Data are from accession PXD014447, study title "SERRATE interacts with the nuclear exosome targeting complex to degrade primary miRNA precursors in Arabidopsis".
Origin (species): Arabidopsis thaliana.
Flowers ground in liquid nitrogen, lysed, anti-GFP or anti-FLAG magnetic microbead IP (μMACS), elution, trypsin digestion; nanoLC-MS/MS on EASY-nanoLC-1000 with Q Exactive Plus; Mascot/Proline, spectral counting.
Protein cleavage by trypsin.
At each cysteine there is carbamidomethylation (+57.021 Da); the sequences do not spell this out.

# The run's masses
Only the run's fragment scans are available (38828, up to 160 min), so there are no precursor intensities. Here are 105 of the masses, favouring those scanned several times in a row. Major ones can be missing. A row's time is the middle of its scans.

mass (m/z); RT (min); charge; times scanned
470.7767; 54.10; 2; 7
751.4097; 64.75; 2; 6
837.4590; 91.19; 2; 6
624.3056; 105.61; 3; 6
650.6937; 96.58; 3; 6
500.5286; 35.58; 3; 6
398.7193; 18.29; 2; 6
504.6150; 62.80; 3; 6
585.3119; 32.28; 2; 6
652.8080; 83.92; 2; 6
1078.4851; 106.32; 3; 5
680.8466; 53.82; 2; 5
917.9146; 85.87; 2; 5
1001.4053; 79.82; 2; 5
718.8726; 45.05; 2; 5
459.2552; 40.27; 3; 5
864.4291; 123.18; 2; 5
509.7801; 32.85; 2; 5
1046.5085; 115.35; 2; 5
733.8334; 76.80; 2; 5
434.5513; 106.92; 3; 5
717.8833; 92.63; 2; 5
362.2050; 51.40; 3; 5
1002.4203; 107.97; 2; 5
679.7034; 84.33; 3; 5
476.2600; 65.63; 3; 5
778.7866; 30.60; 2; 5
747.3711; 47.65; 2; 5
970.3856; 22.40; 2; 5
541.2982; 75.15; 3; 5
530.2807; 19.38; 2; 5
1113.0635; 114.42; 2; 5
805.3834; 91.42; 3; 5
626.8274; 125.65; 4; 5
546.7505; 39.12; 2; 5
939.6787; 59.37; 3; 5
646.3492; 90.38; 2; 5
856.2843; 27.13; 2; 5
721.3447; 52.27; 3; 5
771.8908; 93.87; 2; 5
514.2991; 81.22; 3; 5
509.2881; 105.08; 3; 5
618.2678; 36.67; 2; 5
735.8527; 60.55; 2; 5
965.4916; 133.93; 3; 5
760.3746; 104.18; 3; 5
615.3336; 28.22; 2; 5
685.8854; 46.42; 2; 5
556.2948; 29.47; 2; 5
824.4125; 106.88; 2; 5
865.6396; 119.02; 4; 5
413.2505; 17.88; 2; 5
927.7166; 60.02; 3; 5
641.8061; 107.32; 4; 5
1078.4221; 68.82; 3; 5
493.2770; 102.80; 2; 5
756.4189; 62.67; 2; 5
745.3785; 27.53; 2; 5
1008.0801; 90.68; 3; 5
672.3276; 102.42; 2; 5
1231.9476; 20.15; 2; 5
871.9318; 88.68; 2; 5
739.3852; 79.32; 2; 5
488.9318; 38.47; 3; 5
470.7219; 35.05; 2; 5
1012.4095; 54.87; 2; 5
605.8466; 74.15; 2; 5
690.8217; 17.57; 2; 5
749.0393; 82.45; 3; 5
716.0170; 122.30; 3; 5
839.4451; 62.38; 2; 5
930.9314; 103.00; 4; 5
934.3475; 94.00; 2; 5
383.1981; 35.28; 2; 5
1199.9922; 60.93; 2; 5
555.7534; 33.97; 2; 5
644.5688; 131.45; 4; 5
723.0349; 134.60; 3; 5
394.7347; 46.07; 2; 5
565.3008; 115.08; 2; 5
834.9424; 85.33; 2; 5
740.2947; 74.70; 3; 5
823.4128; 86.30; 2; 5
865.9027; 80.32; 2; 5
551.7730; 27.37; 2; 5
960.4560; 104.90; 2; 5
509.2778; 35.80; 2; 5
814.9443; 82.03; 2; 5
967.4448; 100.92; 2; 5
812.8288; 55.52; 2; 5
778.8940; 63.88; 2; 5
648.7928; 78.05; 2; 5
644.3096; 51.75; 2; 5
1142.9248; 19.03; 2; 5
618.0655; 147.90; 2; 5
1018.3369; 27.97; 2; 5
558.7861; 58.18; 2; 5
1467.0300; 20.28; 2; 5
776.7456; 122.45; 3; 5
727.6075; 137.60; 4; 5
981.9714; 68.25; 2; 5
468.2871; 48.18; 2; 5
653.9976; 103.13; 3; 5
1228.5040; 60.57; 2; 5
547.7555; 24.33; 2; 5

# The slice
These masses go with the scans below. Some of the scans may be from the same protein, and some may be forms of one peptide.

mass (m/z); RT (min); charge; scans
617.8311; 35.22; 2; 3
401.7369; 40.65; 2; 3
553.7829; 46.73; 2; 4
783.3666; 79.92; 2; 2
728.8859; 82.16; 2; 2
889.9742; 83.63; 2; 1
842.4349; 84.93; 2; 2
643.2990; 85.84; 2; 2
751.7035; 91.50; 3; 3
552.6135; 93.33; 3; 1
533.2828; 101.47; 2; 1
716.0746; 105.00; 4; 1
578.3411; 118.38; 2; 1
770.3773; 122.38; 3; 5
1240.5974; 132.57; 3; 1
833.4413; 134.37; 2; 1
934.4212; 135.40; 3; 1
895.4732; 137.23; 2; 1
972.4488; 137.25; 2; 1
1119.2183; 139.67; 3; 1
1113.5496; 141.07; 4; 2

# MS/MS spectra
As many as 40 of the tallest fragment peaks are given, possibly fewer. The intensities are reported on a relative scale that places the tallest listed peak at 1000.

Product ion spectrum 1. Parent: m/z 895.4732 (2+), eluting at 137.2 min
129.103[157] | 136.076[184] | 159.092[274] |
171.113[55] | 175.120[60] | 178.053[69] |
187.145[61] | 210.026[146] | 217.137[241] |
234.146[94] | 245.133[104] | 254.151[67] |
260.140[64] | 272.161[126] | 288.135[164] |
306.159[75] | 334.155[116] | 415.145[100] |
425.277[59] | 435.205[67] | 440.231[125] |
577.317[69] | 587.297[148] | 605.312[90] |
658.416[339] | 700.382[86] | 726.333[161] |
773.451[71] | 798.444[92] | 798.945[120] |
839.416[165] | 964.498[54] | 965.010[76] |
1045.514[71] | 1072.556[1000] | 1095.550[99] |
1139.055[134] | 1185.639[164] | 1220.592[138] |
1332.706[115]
Top hit: GLTWFIPSDDPTLISK (0.99)
From: ATP-dependent zinc metalloprotease FTSH 2, chloroplastic (FTSH2, O80860) (or a close relative)
Fragment annotation: 1072.56 = y10, 658.42 = y6, 159.09 = imm W, 288.14 = int. TW, 1185.64 = y11, 129.10 = y1-H2O, 587.30 = b5-H2O, 272.16 = b3, 440.23 = b4-H2O, 334.16 = int. WF, 1332.71 = y12, 415.15 = int. PSDD, 234.15 = y2, 605.31 = b5, 700.38 = b6-H2O, 306.16 = int. WF-CO, 773.45 = y7, 577.32 = a5, 435.21 = int. TWF, 254.15 = b3-H2O, 260.14 = int. TW-CO, 425.28 = int. PTLI, 171.11 = b2

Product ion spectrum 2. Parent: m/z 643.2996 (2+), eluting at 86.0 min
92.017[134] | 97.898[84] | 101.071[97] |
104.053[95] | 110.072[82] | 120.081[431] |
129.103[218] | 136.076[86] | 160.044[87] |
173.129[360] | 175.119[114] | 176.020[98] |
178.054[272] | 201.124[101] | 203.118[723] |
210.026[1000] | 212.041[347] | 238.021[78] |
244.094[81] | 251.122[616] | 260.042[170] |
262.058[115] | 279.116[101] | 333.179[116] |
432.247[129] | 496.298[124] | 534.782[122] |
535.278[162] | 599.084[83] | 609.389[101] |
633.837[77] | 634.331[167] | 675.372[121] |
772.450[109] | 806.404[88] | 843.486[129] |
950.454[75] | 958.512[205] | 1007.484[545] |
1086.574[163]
Top hit: FMGGSMGSVVGEK (0.99)
From: Acetyl-coenzyme A carboxylase carboxyl transferase subunit beta, chloroplastic (accD, P56765)
Fragment annotation: 251.12 = a2, 1007.48 = y11, 120.08 = imm F, 129.10 = y1-H2O, 432.25 = y4, 675.37 = y7, 333.18 = y3, 279.12 = b2, 104.05 = imm M, 806.40 = y8, 950.45 = y10
Likely co-fragmented peptide: SIQDAYIHAIR (2+, m/z 643.85): 175.12 = y1, 201.12 = b2, 496.30 = y4, 772.45 = y6, 843.49 = y7, 958.51 = y8, 1086.57 = y9

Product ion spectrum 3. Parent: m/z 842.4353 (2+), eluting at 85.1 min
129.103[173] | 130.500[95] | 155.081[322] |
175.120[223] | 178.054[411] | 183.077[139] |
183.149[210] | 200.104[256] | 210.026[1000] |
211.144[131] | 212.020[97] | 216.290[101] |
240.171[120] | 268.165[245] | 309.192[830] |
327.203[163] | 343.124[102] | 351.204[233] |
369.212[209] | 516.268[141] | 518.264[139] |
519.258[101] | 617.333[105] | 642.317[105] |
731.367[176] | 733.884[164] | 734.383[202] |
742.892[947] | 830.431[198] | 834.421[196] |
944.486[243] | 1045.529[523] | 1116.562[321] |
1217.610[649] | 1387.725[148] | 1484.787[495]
Top hit: AQPGLTATNVNVDEVR (0.99)
From: hypothetical protein (AN1_LOCUS6189, A0A654EN28)
Fragment annotation: 742.89 = y14++, 1217.61 = y11, 1045.53 = y9, 1484.79 = y14, 155.08 = int. PG, 1116.56 = y10, 200.10 = b2, 268.17 = int. PGL, 944.49 = y8, 175.12 = y1, 369.21 = int. PGLT, 734.38 = y14-NH3++, 830.43 = y7, 731.37 = y6, 733.88 = y14-H2O++, 1387.73 = y13, 518.26 = y4, 183.08 = b2-NH3, 617.33 = y5

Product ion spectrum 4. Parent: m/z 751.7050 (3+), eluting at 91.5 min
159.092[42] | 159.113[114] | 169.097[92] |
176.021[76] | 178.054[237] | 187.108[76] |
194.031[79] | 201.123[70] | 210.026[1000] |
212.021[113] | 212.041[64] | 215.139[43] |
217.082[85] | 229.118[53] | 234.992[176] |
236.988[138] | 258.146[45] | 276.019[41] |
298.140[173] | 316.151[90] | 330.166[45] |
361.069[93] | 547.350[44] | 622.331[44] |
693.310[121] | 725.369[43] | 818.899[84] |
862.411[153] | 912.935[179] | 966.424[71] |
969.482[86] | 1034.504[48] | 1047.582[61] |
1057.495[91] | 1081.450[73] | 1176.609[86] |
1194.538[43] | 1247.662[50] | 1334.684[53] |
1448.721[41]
Top hit: VSELTSGMNSAEEENKSLSLK (0.99)
From: COP1-interactive protein 1 (CIP1, F4JZY1)
Fragment annotation: 912.94 = y17++, 298.14 = b3-H2O, 862.41 = y16++, 159.11 = a2, 169.10 = b2-H2O, 316.15 = b3, 1176.61 = y10, 969.48 = y18++, 818.90 = y15++, 187.11 = b2, 1047.58 = y9, 1334.68 = y12, 1247.66 = y11, 330.17 = int. SEL, 547.35 = y5, 1448.72 = y13

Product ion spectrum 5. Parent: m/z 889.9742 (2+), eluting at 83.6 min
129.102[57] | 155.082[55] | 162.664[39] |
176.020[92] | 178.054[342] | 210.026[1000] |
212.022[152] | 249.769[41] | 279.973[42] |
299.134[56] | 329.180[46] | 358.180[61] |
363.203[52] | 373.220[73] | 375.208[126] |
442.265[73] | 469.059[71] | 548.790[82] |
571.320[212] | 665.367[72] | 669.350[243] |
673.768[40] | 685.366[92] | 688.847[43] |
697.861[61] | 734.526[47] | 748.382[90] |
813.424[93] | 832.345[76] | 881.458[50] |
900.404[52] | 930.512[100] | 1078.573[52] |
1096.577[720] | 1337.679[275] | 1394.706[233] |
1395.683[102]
Top hit: LGLTGPGSPSVQNPTPTR (0.90)
From: Mediator of RNA polymerase II transcription subunit 4 (MED4, Q9LZ00)
Fragment annotation: 1096.58 = y10, 1337.68 = y13, 669.35 = y13++, 1394.71 = y14, 571.32 = y5, 813.42 = y7, 685.37 = y6, 748.38 = y15++, 548.79 = y10++, 442.27 = b5, 373.22 = y3, 665.37 = b8-H2O, 697.86 = y14++, 299.13 = int. GPGS, 155.08 = int. GP, 1078.57 = y10-H2O, 881.46 = prec-NH3++, 329.18 = int. GLTG, 688.85 = y14-H2O++

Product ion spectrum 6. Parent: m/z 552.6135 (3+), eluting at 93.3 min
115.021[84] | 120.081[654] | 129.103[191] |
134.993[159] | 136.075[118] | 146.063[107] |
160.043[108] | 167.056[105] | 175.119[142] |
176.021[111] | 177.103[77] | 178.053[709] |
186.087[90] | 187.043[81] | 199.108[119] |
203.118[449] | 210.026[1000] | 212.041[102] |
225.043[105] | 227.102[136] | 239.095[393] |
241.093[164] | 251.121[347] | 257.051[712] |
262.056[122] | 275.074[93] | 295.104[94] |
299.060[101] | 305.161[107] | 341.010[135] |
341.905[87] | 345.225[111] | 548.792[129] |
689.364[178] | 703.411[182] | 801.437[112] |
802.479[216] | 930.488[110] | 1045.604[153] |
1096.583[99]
Compared with scan 2, this peptide measures about 370.23 Da heavier. Shifted by that mass: scan 2's y3 to 703.41 (y6 here), y4 to 802.48 (y7 here), y7 to 1045.60 (y10 here).
Top hit: FMGGSMGSVVGEKITR (0.90)
From: Acetyl-coenzyme A carboxylase carboxyl transferase subunit beta, chloroplastic (accD, P56765)
Fragment annotation: 120.08 = imm F, 251.12 = a2, 802.48 = y7, 703.41 = y6, 689.36 = y14++, 1045.60 = y10, 175.12 = y1

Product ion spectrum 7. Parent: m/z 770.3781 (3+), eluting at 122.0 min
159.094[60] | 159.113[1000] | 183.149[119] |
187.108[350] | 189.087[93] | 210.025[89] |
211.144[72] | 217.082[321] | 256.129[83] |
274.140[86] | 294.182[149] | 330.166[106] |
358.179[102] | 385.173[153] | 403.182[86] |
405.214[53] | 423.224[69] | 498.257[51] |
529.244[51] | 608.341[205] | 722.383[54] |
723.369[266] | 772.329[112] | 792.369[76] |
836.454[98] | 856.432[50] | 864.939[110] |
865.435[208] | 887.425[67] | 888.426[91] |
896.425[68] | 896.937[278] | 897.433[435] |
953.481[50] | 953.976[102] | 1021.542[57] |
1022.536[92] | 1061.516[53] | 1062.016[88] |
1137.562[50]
Top hit: unassigned

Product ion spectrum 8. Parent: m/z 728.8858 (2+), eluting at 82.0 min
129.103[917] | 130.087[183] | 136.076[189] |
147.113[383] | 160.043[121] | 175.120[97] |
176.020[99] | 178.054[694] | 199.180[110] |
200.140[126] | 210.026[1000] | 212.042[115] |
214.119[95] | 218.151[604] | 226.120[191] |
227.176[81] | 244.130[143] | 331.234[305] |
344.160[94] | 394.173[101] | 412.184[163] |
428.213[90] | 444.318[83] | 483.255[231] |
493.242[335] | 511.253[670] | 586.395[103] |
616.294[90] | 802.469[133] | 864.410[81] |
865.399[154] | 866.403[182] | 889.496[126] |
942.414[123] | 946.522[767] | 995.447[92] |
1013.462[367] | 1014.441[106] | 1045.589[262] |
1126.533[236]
Top hit: [-17.0265]-QGDKVGSSEAALLAK (0.99)
From: Large ribosomal subunit protein uL10y (RPP0B, Q42112) (or a close relative)
Fragment annotation: 129.10 = y1-H2O, 946.52 = y10, 511.25 = b5, 218.15 = y2, 147.11 = y1, 1013.46 = b11, 493.24 = b5-H2O, 331.23 = y3, 1045.59 = y11, 1126.53 = b12, 483.26 = a5, 130.09 = y1-NH3, 412.18 = b4, 244.13 = int. DK, 802.47 = y8, 889.50 = y9, 200.14 = y2-H2O, 942.41 = b10, 199.18 = int. LL-CO, 586.40 = y6, 394.17 = b4-H2O, 995.45 = b11-H2O, 444.32 = y4, 227.18 = int. LL

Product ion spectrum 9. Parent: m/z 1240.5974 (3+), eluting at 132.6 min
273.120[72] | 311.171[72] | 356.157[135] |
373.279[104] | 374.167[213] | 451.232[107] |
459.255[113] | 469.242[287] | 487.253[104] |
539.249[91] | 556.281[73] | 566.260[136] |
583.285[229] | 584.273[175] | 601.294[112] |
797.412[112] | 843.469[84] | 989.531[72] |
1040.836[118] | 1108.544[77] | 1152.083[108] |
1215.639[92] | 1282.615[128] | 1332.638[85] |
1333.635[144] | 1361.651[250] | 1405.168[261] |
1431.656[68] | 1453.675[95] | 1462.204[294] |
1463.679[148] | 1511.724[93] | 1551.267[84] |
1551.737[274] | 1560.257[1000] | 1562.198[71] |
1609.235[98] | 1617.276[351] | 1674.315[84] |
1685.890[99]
Top hit: GSQTLNPVNSGTSSSSGAASEDSNIRPEFPAWDILK (0.90)
From: Mediator of RNA polymerase II transcription subunit 33A (MED33A, Q9LUG9)
Fragment annotation: 1560.26 = y30++, 1617.28 = y31++, 1462.20 = y28++, 469.24 = b5-H2O, 1551.74 = y30-NH3++, 1405.17 = y27++, 1361.65 = y26++, 583.29 = b6-H2O, 374.17 = b4, 584.27 = b6-NH3, 356.16 = b4-H2O, 1282.62 = y24++, 459.26 = a5, 601.29 = b6, 797.41 = b8, 1152.08 = y21++, 487.25 = b5, 373.28 = y3, 1685.89 = y14, 1453.68 = y28-NH3++, 1511.72 = y29++, 1215.64 = y10, 843.47 = y14++, 1551.27 = y30-H2O++, 1108.54 = y20++, 273.12 = b3, 311.17 = int. NPV, 989.53 = y8

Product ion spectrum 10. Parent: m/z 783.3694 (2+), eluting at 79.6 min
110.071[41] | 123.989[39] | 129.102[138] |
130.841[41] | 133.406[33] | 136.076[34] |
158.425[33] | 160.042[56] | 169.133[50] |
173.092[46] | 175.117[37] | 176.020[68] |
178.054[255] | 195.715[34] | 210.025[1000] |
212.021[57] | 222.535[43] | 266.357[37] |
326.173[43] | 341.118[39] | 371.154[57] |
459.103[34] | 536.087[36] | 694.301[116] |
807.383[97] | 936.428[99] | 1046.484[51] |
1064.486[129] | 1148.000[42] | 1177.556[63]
Top hit: AESTIQELSSESER (0.99)
From: COP1-interactive protein 1 (CIP1, F4JZY1)
Fragment annotation: 1064.49 = y9, 694.30 = y6, 936.43 = y8, 807.38 = y7, 1177.56 = y10, 371.15 = b4-H2O, 1046.48 = b10, 173.09 = a2, 175.12 = y1

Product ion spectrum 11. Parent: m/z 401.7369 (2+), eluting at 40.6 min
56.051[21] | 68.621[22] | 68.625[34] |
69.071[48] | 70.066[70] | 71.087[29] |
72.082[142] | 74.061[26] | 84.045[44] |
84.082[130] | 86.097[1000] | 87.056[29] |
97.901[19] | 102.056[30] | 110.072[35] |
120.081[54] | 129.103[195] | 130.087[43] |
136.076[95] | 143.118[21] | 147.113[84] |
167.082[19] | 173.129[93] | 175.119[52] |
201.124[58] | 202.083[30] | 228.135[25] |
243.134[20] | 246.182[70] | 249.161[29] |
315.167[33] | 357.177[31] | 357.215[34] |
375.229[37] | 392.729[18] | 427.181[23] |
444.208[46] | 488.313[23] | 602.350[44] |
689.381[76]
Top hit: ISNIEVK (0.99)
From: COP1-interactive protein 1 (CIP1, F4JZY1)
Fragment annotation: 86.10 = imm L/I, 129.10 = y1-H2O, 72.08 = imm V, 84.08 = imm K-NH3, 173.13 = a2, 147.11 = y1, 689.38 = y6, 246.18 = y2, 201.12 = b2, 444.21 = int. SNIE, 84.05 = imm E-H2O, 602.35 = y5, 130.09 = y1-NH3, 375.23 = y3, 357.22 = y3-H2O, 315.17 = b3, 357.18 = int. NIE, 102.06 = imm E, 202.08 = int. SN, 87.06 = imm N, 228.14 = int. NI, 488.31 = y4, 243.13 = int. IE, 392.73 = prec-H2O++

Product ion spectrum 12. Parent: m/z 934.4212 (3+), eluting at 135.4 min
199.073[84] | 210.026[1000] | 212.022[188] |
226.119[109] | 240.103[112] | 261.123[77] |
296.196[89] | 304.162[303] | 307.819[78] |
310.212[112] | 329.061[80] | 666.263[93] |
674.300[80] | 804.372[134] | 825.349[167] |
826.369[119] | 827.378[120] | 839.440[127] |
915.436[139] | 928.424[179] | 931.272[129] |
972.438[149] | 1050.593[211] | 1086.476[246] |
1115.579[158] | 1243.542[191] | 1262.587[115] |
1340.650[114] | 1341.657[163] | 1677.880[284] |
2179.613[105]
Top hit: TTISQ[+0.9840]DRFIYDMDKNFYGWDER (0.55) / TTISQDRFIYDMDKN[+0.9840]FYGWDER (0.25)
These differ only in where the modification sits.
From: Acetyl-coenzyme A carboxylase carboxyl transferase subunit beta, chloroplastic (accD, P56765), if the peptide is right
Fragment annotation for the leading candidate: 304.16 = y2, 1086.48 = y8, 1243.54 = y19++, 928.42 = prec-H2O+++, 825.35 = y6, 1341.66 = b11, 972.44 = y7, 915.44 = b15++

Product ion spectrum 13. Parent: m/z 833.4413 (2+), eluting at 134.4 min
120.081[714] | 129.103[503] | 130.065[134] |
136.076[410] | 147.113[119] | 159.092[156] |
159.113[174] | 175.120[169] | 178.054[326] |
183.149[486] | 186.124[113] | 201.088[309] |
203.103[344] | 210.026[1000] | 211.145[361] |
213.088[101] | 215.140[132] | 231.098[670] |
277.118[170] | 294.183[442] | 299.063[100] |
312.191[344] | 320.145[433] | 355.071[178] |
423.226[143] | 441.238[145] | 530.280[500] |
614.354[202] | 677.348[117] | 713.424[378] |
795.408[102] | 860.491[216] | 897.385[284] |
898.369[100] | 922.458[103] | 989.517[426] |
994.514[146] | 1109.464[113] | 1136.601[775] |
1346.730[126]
Top hit: LTGKDVVFEFPITEA (0.99)
From: Small ribosomal subunit protein eS7z (RPS7A, Q9C514)
Fragment annotation: 1136.60 = b10, 120.08 = imm F, 530.28 = y5, 294.18 = int. PIT-H2O, 320.15 = y3, 989.52 = b9, 713.42 = b7, 312.19 = int. PIT, 201.09 = y2-H2O, 860.49 = b8, 614.35 = b6, 441.24 = int. PITE, 215.14 = b2, 1346.73 = b12, 677.35 = y6

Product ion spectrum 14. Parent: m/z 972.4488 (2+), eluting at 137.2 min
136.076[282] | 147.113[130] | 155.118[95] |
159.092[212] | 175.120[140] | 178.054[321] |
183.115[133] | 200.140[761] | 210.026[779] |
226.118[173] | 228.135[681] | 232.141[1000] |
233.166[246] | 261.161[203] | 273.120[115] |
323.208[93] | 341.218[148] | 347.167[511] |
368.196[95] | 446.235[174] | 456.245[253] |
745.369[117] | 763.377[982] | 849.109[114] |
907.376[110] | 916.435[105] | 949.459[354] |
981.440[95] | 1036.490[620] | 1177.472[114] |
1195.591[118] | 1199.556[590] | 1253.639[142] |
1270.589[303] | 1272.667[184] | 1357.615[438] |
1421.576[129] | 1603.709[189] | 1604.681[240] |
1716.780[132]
Top hit: NILDMSAYSWPGYVN[+0.9840]GR (0.99)
From: Mediator of RNA polymerase II transcription subunit 33A (MED33A, Q9LUG9)
Fragment annotation: 232.14 = y2, 763.38 = y7, 200.14 = a2, 228.14 = b2, 1036.49 = y9, 1199.56 = y10, 347.17 = y3, 1357.62 = y12, 949.46 = y8, 1270.59 = y11, 136.08 = imm Y, 456.25 = b4, 159.09 = imm W, 1603.71 = y14, 446.24 = y4, 341.22 = b3, 175.12 = y1, 1716.78 = y15, 745.37 = b7, 323.21 = b3-H2O

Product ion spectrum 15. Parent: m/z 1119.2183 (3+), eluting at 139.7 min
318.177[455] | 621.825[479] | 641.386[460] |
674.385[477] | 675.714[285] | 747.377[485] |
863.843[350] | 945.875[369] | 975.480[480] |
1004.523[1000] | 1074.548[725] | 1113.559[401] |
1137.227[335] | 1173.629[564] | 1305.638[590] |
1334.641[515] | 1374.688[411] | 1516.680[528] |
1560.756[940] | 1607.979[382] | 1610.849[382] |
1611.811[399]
Top hit: LGFDEGKDIVVSVMSSMGEEQICAVKEVGGGK (0.90)
From: Eukaryotic translation initiation factor 5A-2 (ELF5A-2, Q93VP3)
Fragment annotation: 1004.52 = y10, 1560.76 = y15, 1074.55 = b10, 1173.63 = b11, 747.38 = b7, 975.48 = b9, 621.83 = b12-H2O++, 674.39 = y7, 318.18 = b3, 1374.69 = y13, 1113.56 = prec-NH3+++

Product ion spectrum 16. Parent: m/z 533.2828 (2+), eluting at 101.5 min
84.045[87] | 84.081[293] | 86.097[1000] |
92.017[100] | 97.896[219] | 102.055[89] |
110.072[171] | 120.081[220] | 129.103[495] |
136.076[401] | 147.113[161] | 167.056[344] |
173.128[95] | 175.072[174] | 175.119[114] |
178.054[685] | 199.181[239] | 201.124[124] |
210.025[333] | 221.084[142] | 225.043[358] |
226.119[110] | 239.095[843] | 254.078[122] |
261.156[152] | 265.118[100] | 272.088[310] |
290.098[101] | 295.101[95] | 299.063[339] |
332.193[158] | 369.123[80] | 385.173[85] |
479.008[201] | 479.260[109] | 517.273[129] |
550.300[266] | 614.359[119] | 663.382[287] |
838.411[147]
Top hit: DSSLLAFANK (0.99)
From: Mediator of RNA polymerase II transcription subunit 4 (MED4, Q9LZ00)
Fragment annotation: 86.10 = imm L/I, 129.10 = y1-H2O, 272.09 = b3-H2O, 84.08 = imm K-NH3, 663.38 = y6, 550.30 = y5, 120.08 = imm F, 175.07 = a2, 147.11 = y1, 332.19 = y3, 261.16 = y2, 479.26 = y4, 290.10 = b3, 385.17 = b4-H2O

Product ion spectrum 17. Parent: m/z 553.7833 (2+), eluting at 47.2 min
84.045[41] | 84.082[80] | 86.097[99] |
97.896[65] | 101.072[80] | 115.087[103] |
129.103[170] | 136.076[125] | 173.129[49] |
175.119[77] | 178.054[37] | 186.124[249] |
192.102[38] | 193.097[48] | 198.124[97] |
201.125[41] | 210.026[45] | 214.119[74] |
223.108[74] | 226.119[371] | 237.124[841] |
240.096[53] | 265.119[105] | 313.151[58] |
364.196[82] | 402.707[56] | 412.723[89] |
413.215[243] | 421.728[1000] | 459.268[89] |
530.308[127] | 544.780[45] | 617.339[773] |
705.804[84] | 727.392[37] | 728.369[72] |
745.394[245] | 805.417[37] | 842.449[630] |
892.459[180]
Top hit: TYPQSAGNIR (0.99)
From: Eukaryotic translation initiation factor 5A-2 (ELF5A-2, Q93VP3)
Fragment annotation: 421.73 = y8++, 237.12 = a2, 617.34 = y6, 842.45 = y8, 226.12 = int. PQ, 745.39 = y7, 413.22 = y8-NH3++, 530.31 = y5, 136.08 = imm Y, 265.12 = b2, 86.10 = imm L/I, 198.12 = int. PQ-CO, 459.27 = y4, 412.72 = y8-H2O++, 364.20 = y7-H2O++, 101.07 = imm Q, 175.12 = y1, 728.37 = y7-NH3, 313.15 = int. PQS, 544.78 = prec-H2O++, 84.05 = imm Q-NH3, 727.39 = y7-H2O

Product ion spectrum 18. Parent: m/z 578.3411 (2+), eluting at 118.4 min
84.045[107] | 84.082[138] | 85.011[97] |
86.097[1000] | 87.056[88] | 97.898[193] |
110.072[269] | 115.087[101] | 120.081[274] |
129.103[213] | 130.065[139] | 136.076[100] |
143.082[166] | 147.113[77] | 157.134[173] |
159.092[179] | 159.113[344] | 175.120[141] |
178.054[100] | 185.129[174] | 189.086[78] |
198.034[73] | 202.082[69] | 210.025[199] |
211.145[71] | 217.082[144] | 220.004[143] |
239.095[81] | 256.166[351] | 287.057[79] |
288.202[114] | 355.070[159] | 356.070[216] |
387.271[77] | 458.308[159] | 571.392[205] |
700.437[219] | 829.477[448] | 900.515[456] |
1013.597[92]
Top hit: AALAEELAVLR (0.99)
From: Kinesin-like protein KIN-4A (KIN4A, Q8GS71)
Fragment annotation: 86.10 = imm L/I, 900.52 = y8, 829.48 = y7, 256.17 = b3, 700.44 = y6, 571.39 = y5, 185.13 = int. AL, 157.13 = int. AL-CO, 143.08 = b2, 458.31 = y4, 175.12 = y1, 288.20 = y2, 84.05 = imm E-H2O, 115.09 = a2, 1013.60 = y9, 387.27 = y3

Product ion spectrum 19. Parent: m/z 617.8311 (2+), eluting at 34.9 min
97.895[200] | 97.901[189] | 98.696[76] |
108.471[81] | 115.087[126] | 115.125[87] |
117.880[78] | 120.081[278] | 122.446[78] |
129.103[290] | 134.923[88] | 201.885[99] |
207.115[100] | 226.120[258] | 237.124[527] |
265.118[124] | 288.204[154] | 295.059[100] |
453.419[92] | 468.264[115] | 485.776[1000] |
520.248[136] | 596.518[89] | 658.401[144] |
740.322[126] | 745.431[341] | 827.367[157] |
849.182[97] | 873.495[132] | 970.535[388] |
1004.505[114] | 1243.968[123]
Relative to scan 17, this peptide measures about 128.10 Da heavier. Shared peaks include scan 17's b2. Shifted by that mass, divided by the ion's charge: that scan's y5 to 658.40 (y6 here), y6 to 745.43 (y7 here), y7 to 873.50 (y8 here), y8 to 970.54 (y9 here), y8++ to 485.78 (y9++ here).
Top hit: TYPQSAGNIRK (0.90)
From: Eukaryotic translation initiation factor 5A-2 (ELF5A-2, Q93VP3)
Fragment annotation: 485.78 = y9++, 237.12 = a2, 970.54 = y9, 745.43 = y7, 129.10 = y1-H2O, 226.12 = int. PQ, 658.40 = y6, 873.50 = y8, 265.12 = b2

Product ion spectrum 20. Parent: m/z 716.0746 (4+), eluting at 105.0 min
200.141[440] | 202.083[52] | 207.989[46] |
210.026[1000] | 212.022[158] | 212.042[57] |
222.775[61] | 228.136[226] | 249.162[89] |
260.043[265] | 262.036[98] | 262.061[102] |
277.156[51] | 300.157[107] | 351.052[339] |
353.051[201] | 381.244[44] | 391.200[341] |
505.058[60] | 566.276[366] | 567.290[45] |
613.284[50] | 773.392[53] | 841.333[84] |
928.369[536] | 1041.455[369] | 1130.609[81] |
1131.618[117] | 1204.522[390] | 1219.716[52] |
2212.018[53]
Top hit: unknown

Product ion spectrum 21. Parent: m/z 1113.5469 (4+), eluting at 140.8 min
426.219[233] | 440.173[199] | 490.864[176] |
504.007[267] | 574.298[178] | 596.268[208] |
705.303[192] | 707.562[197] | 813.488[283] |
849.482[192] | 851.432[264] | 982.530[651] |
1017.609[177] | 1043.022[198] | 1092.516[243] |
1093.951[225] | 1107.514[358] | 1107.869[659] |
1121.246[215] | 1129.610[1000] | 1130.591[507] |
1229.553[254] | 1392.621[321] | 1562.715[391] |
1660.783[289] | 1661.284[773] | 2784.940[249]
Top hit: unknown

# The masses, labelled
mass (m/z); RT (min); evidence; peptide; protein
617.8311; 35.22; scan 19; TYPQSAGNIRK; ELF5A-2
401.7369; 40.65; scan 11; ISNIEVK; CIP1
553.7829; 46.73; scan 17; TYPQSAGNIR; ELF5A-2
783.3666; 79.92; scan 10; AESTIQELSSESER; CIP1
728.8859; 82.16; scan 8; [-17.0265]-QGDKVGSSEAALLAK; RPP0B (or a close relative)
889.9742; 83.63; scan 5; LGLTGPGSPSVQNPTPTR; MED4
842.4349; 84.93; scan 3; AQPGLTATNVNVDEVR; hypothetical protein (A0A654EN28)
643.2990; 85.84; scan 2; FMGGSMGSVVGEK; accD
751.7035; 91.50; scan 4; VSELTSGMNSAEEENKSLSLK; CIP1
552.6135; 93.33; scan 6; FMGGSMGSVVGEKITR; accD
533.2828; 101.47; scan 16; DSSLLAFANK; MED4
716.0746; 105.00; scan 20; no label; -
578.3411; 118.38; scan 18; AALAEELAVLR; KIN4A
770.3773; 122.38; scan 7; no label; -
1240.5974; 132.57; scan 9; GSQTLNPVNSGTSSSSGAASEDSNIRPEFPAWDILK; MED33A
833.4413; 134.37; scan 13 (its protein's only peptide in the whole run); LTGKDVVFEFPITEA; RPS7A (rests on one peptide)
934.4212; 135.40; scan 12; TTISQ[+0.9840]DRFIYDMDKNFYGWDER (uncertain); accD, if the peptide is right
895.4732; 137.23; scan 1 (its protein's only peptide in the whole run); GLTWFIPSDDPTLISK; FTSH2 (or a close relative) (rests on one peptide)
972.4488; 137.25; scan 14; NILDMSAYSWPGYVN[+0.9840]GR; MED33A
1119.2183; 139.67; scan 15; LGFDEGKDIVVSVMSSMGEEQICAVKEVGGGK; ELF5A-2
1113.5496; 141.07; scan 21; no label; -

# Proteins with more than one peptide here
- Scans 2 and 6: 2 peptides of Acetyl-coenzyme A carboxylase carboxyl transferase subunit beta, chloroplastic (accD, P56765). These scans cover residues 331-346 of its 488 residues. Scan 12 may belong here too.
- Scans 4, 10 and 11: 3 peptides of COP1-interactive protein 1 (CIP1, F4JZY1). These scans cover residues 275-295, 901-914 and 1393-1399 of its 1586 residues.
- Scans 5 and 16: 2 peptides of Mediator of RNA polymerase II transcription subunit 4 (MED4, Q9LZ00). These scans cover residues 13-30 and 183-192 of its 426 residues.
- Scans 9 and 14: 2 peptides of Mediator of RNA polymerase II transcription subunit 33A (MED33A, Q9LUG9). These scans cover residues 501-517 and 807-842 of its 1309 residues.
- Scans 15, 17 and 19: 3 peptides of Eukaryotic translation initiation factor 5A-2 (ELF5A-2, Q93VP3). These scans cover residues 18-28 and 128-159 of its 159 residues.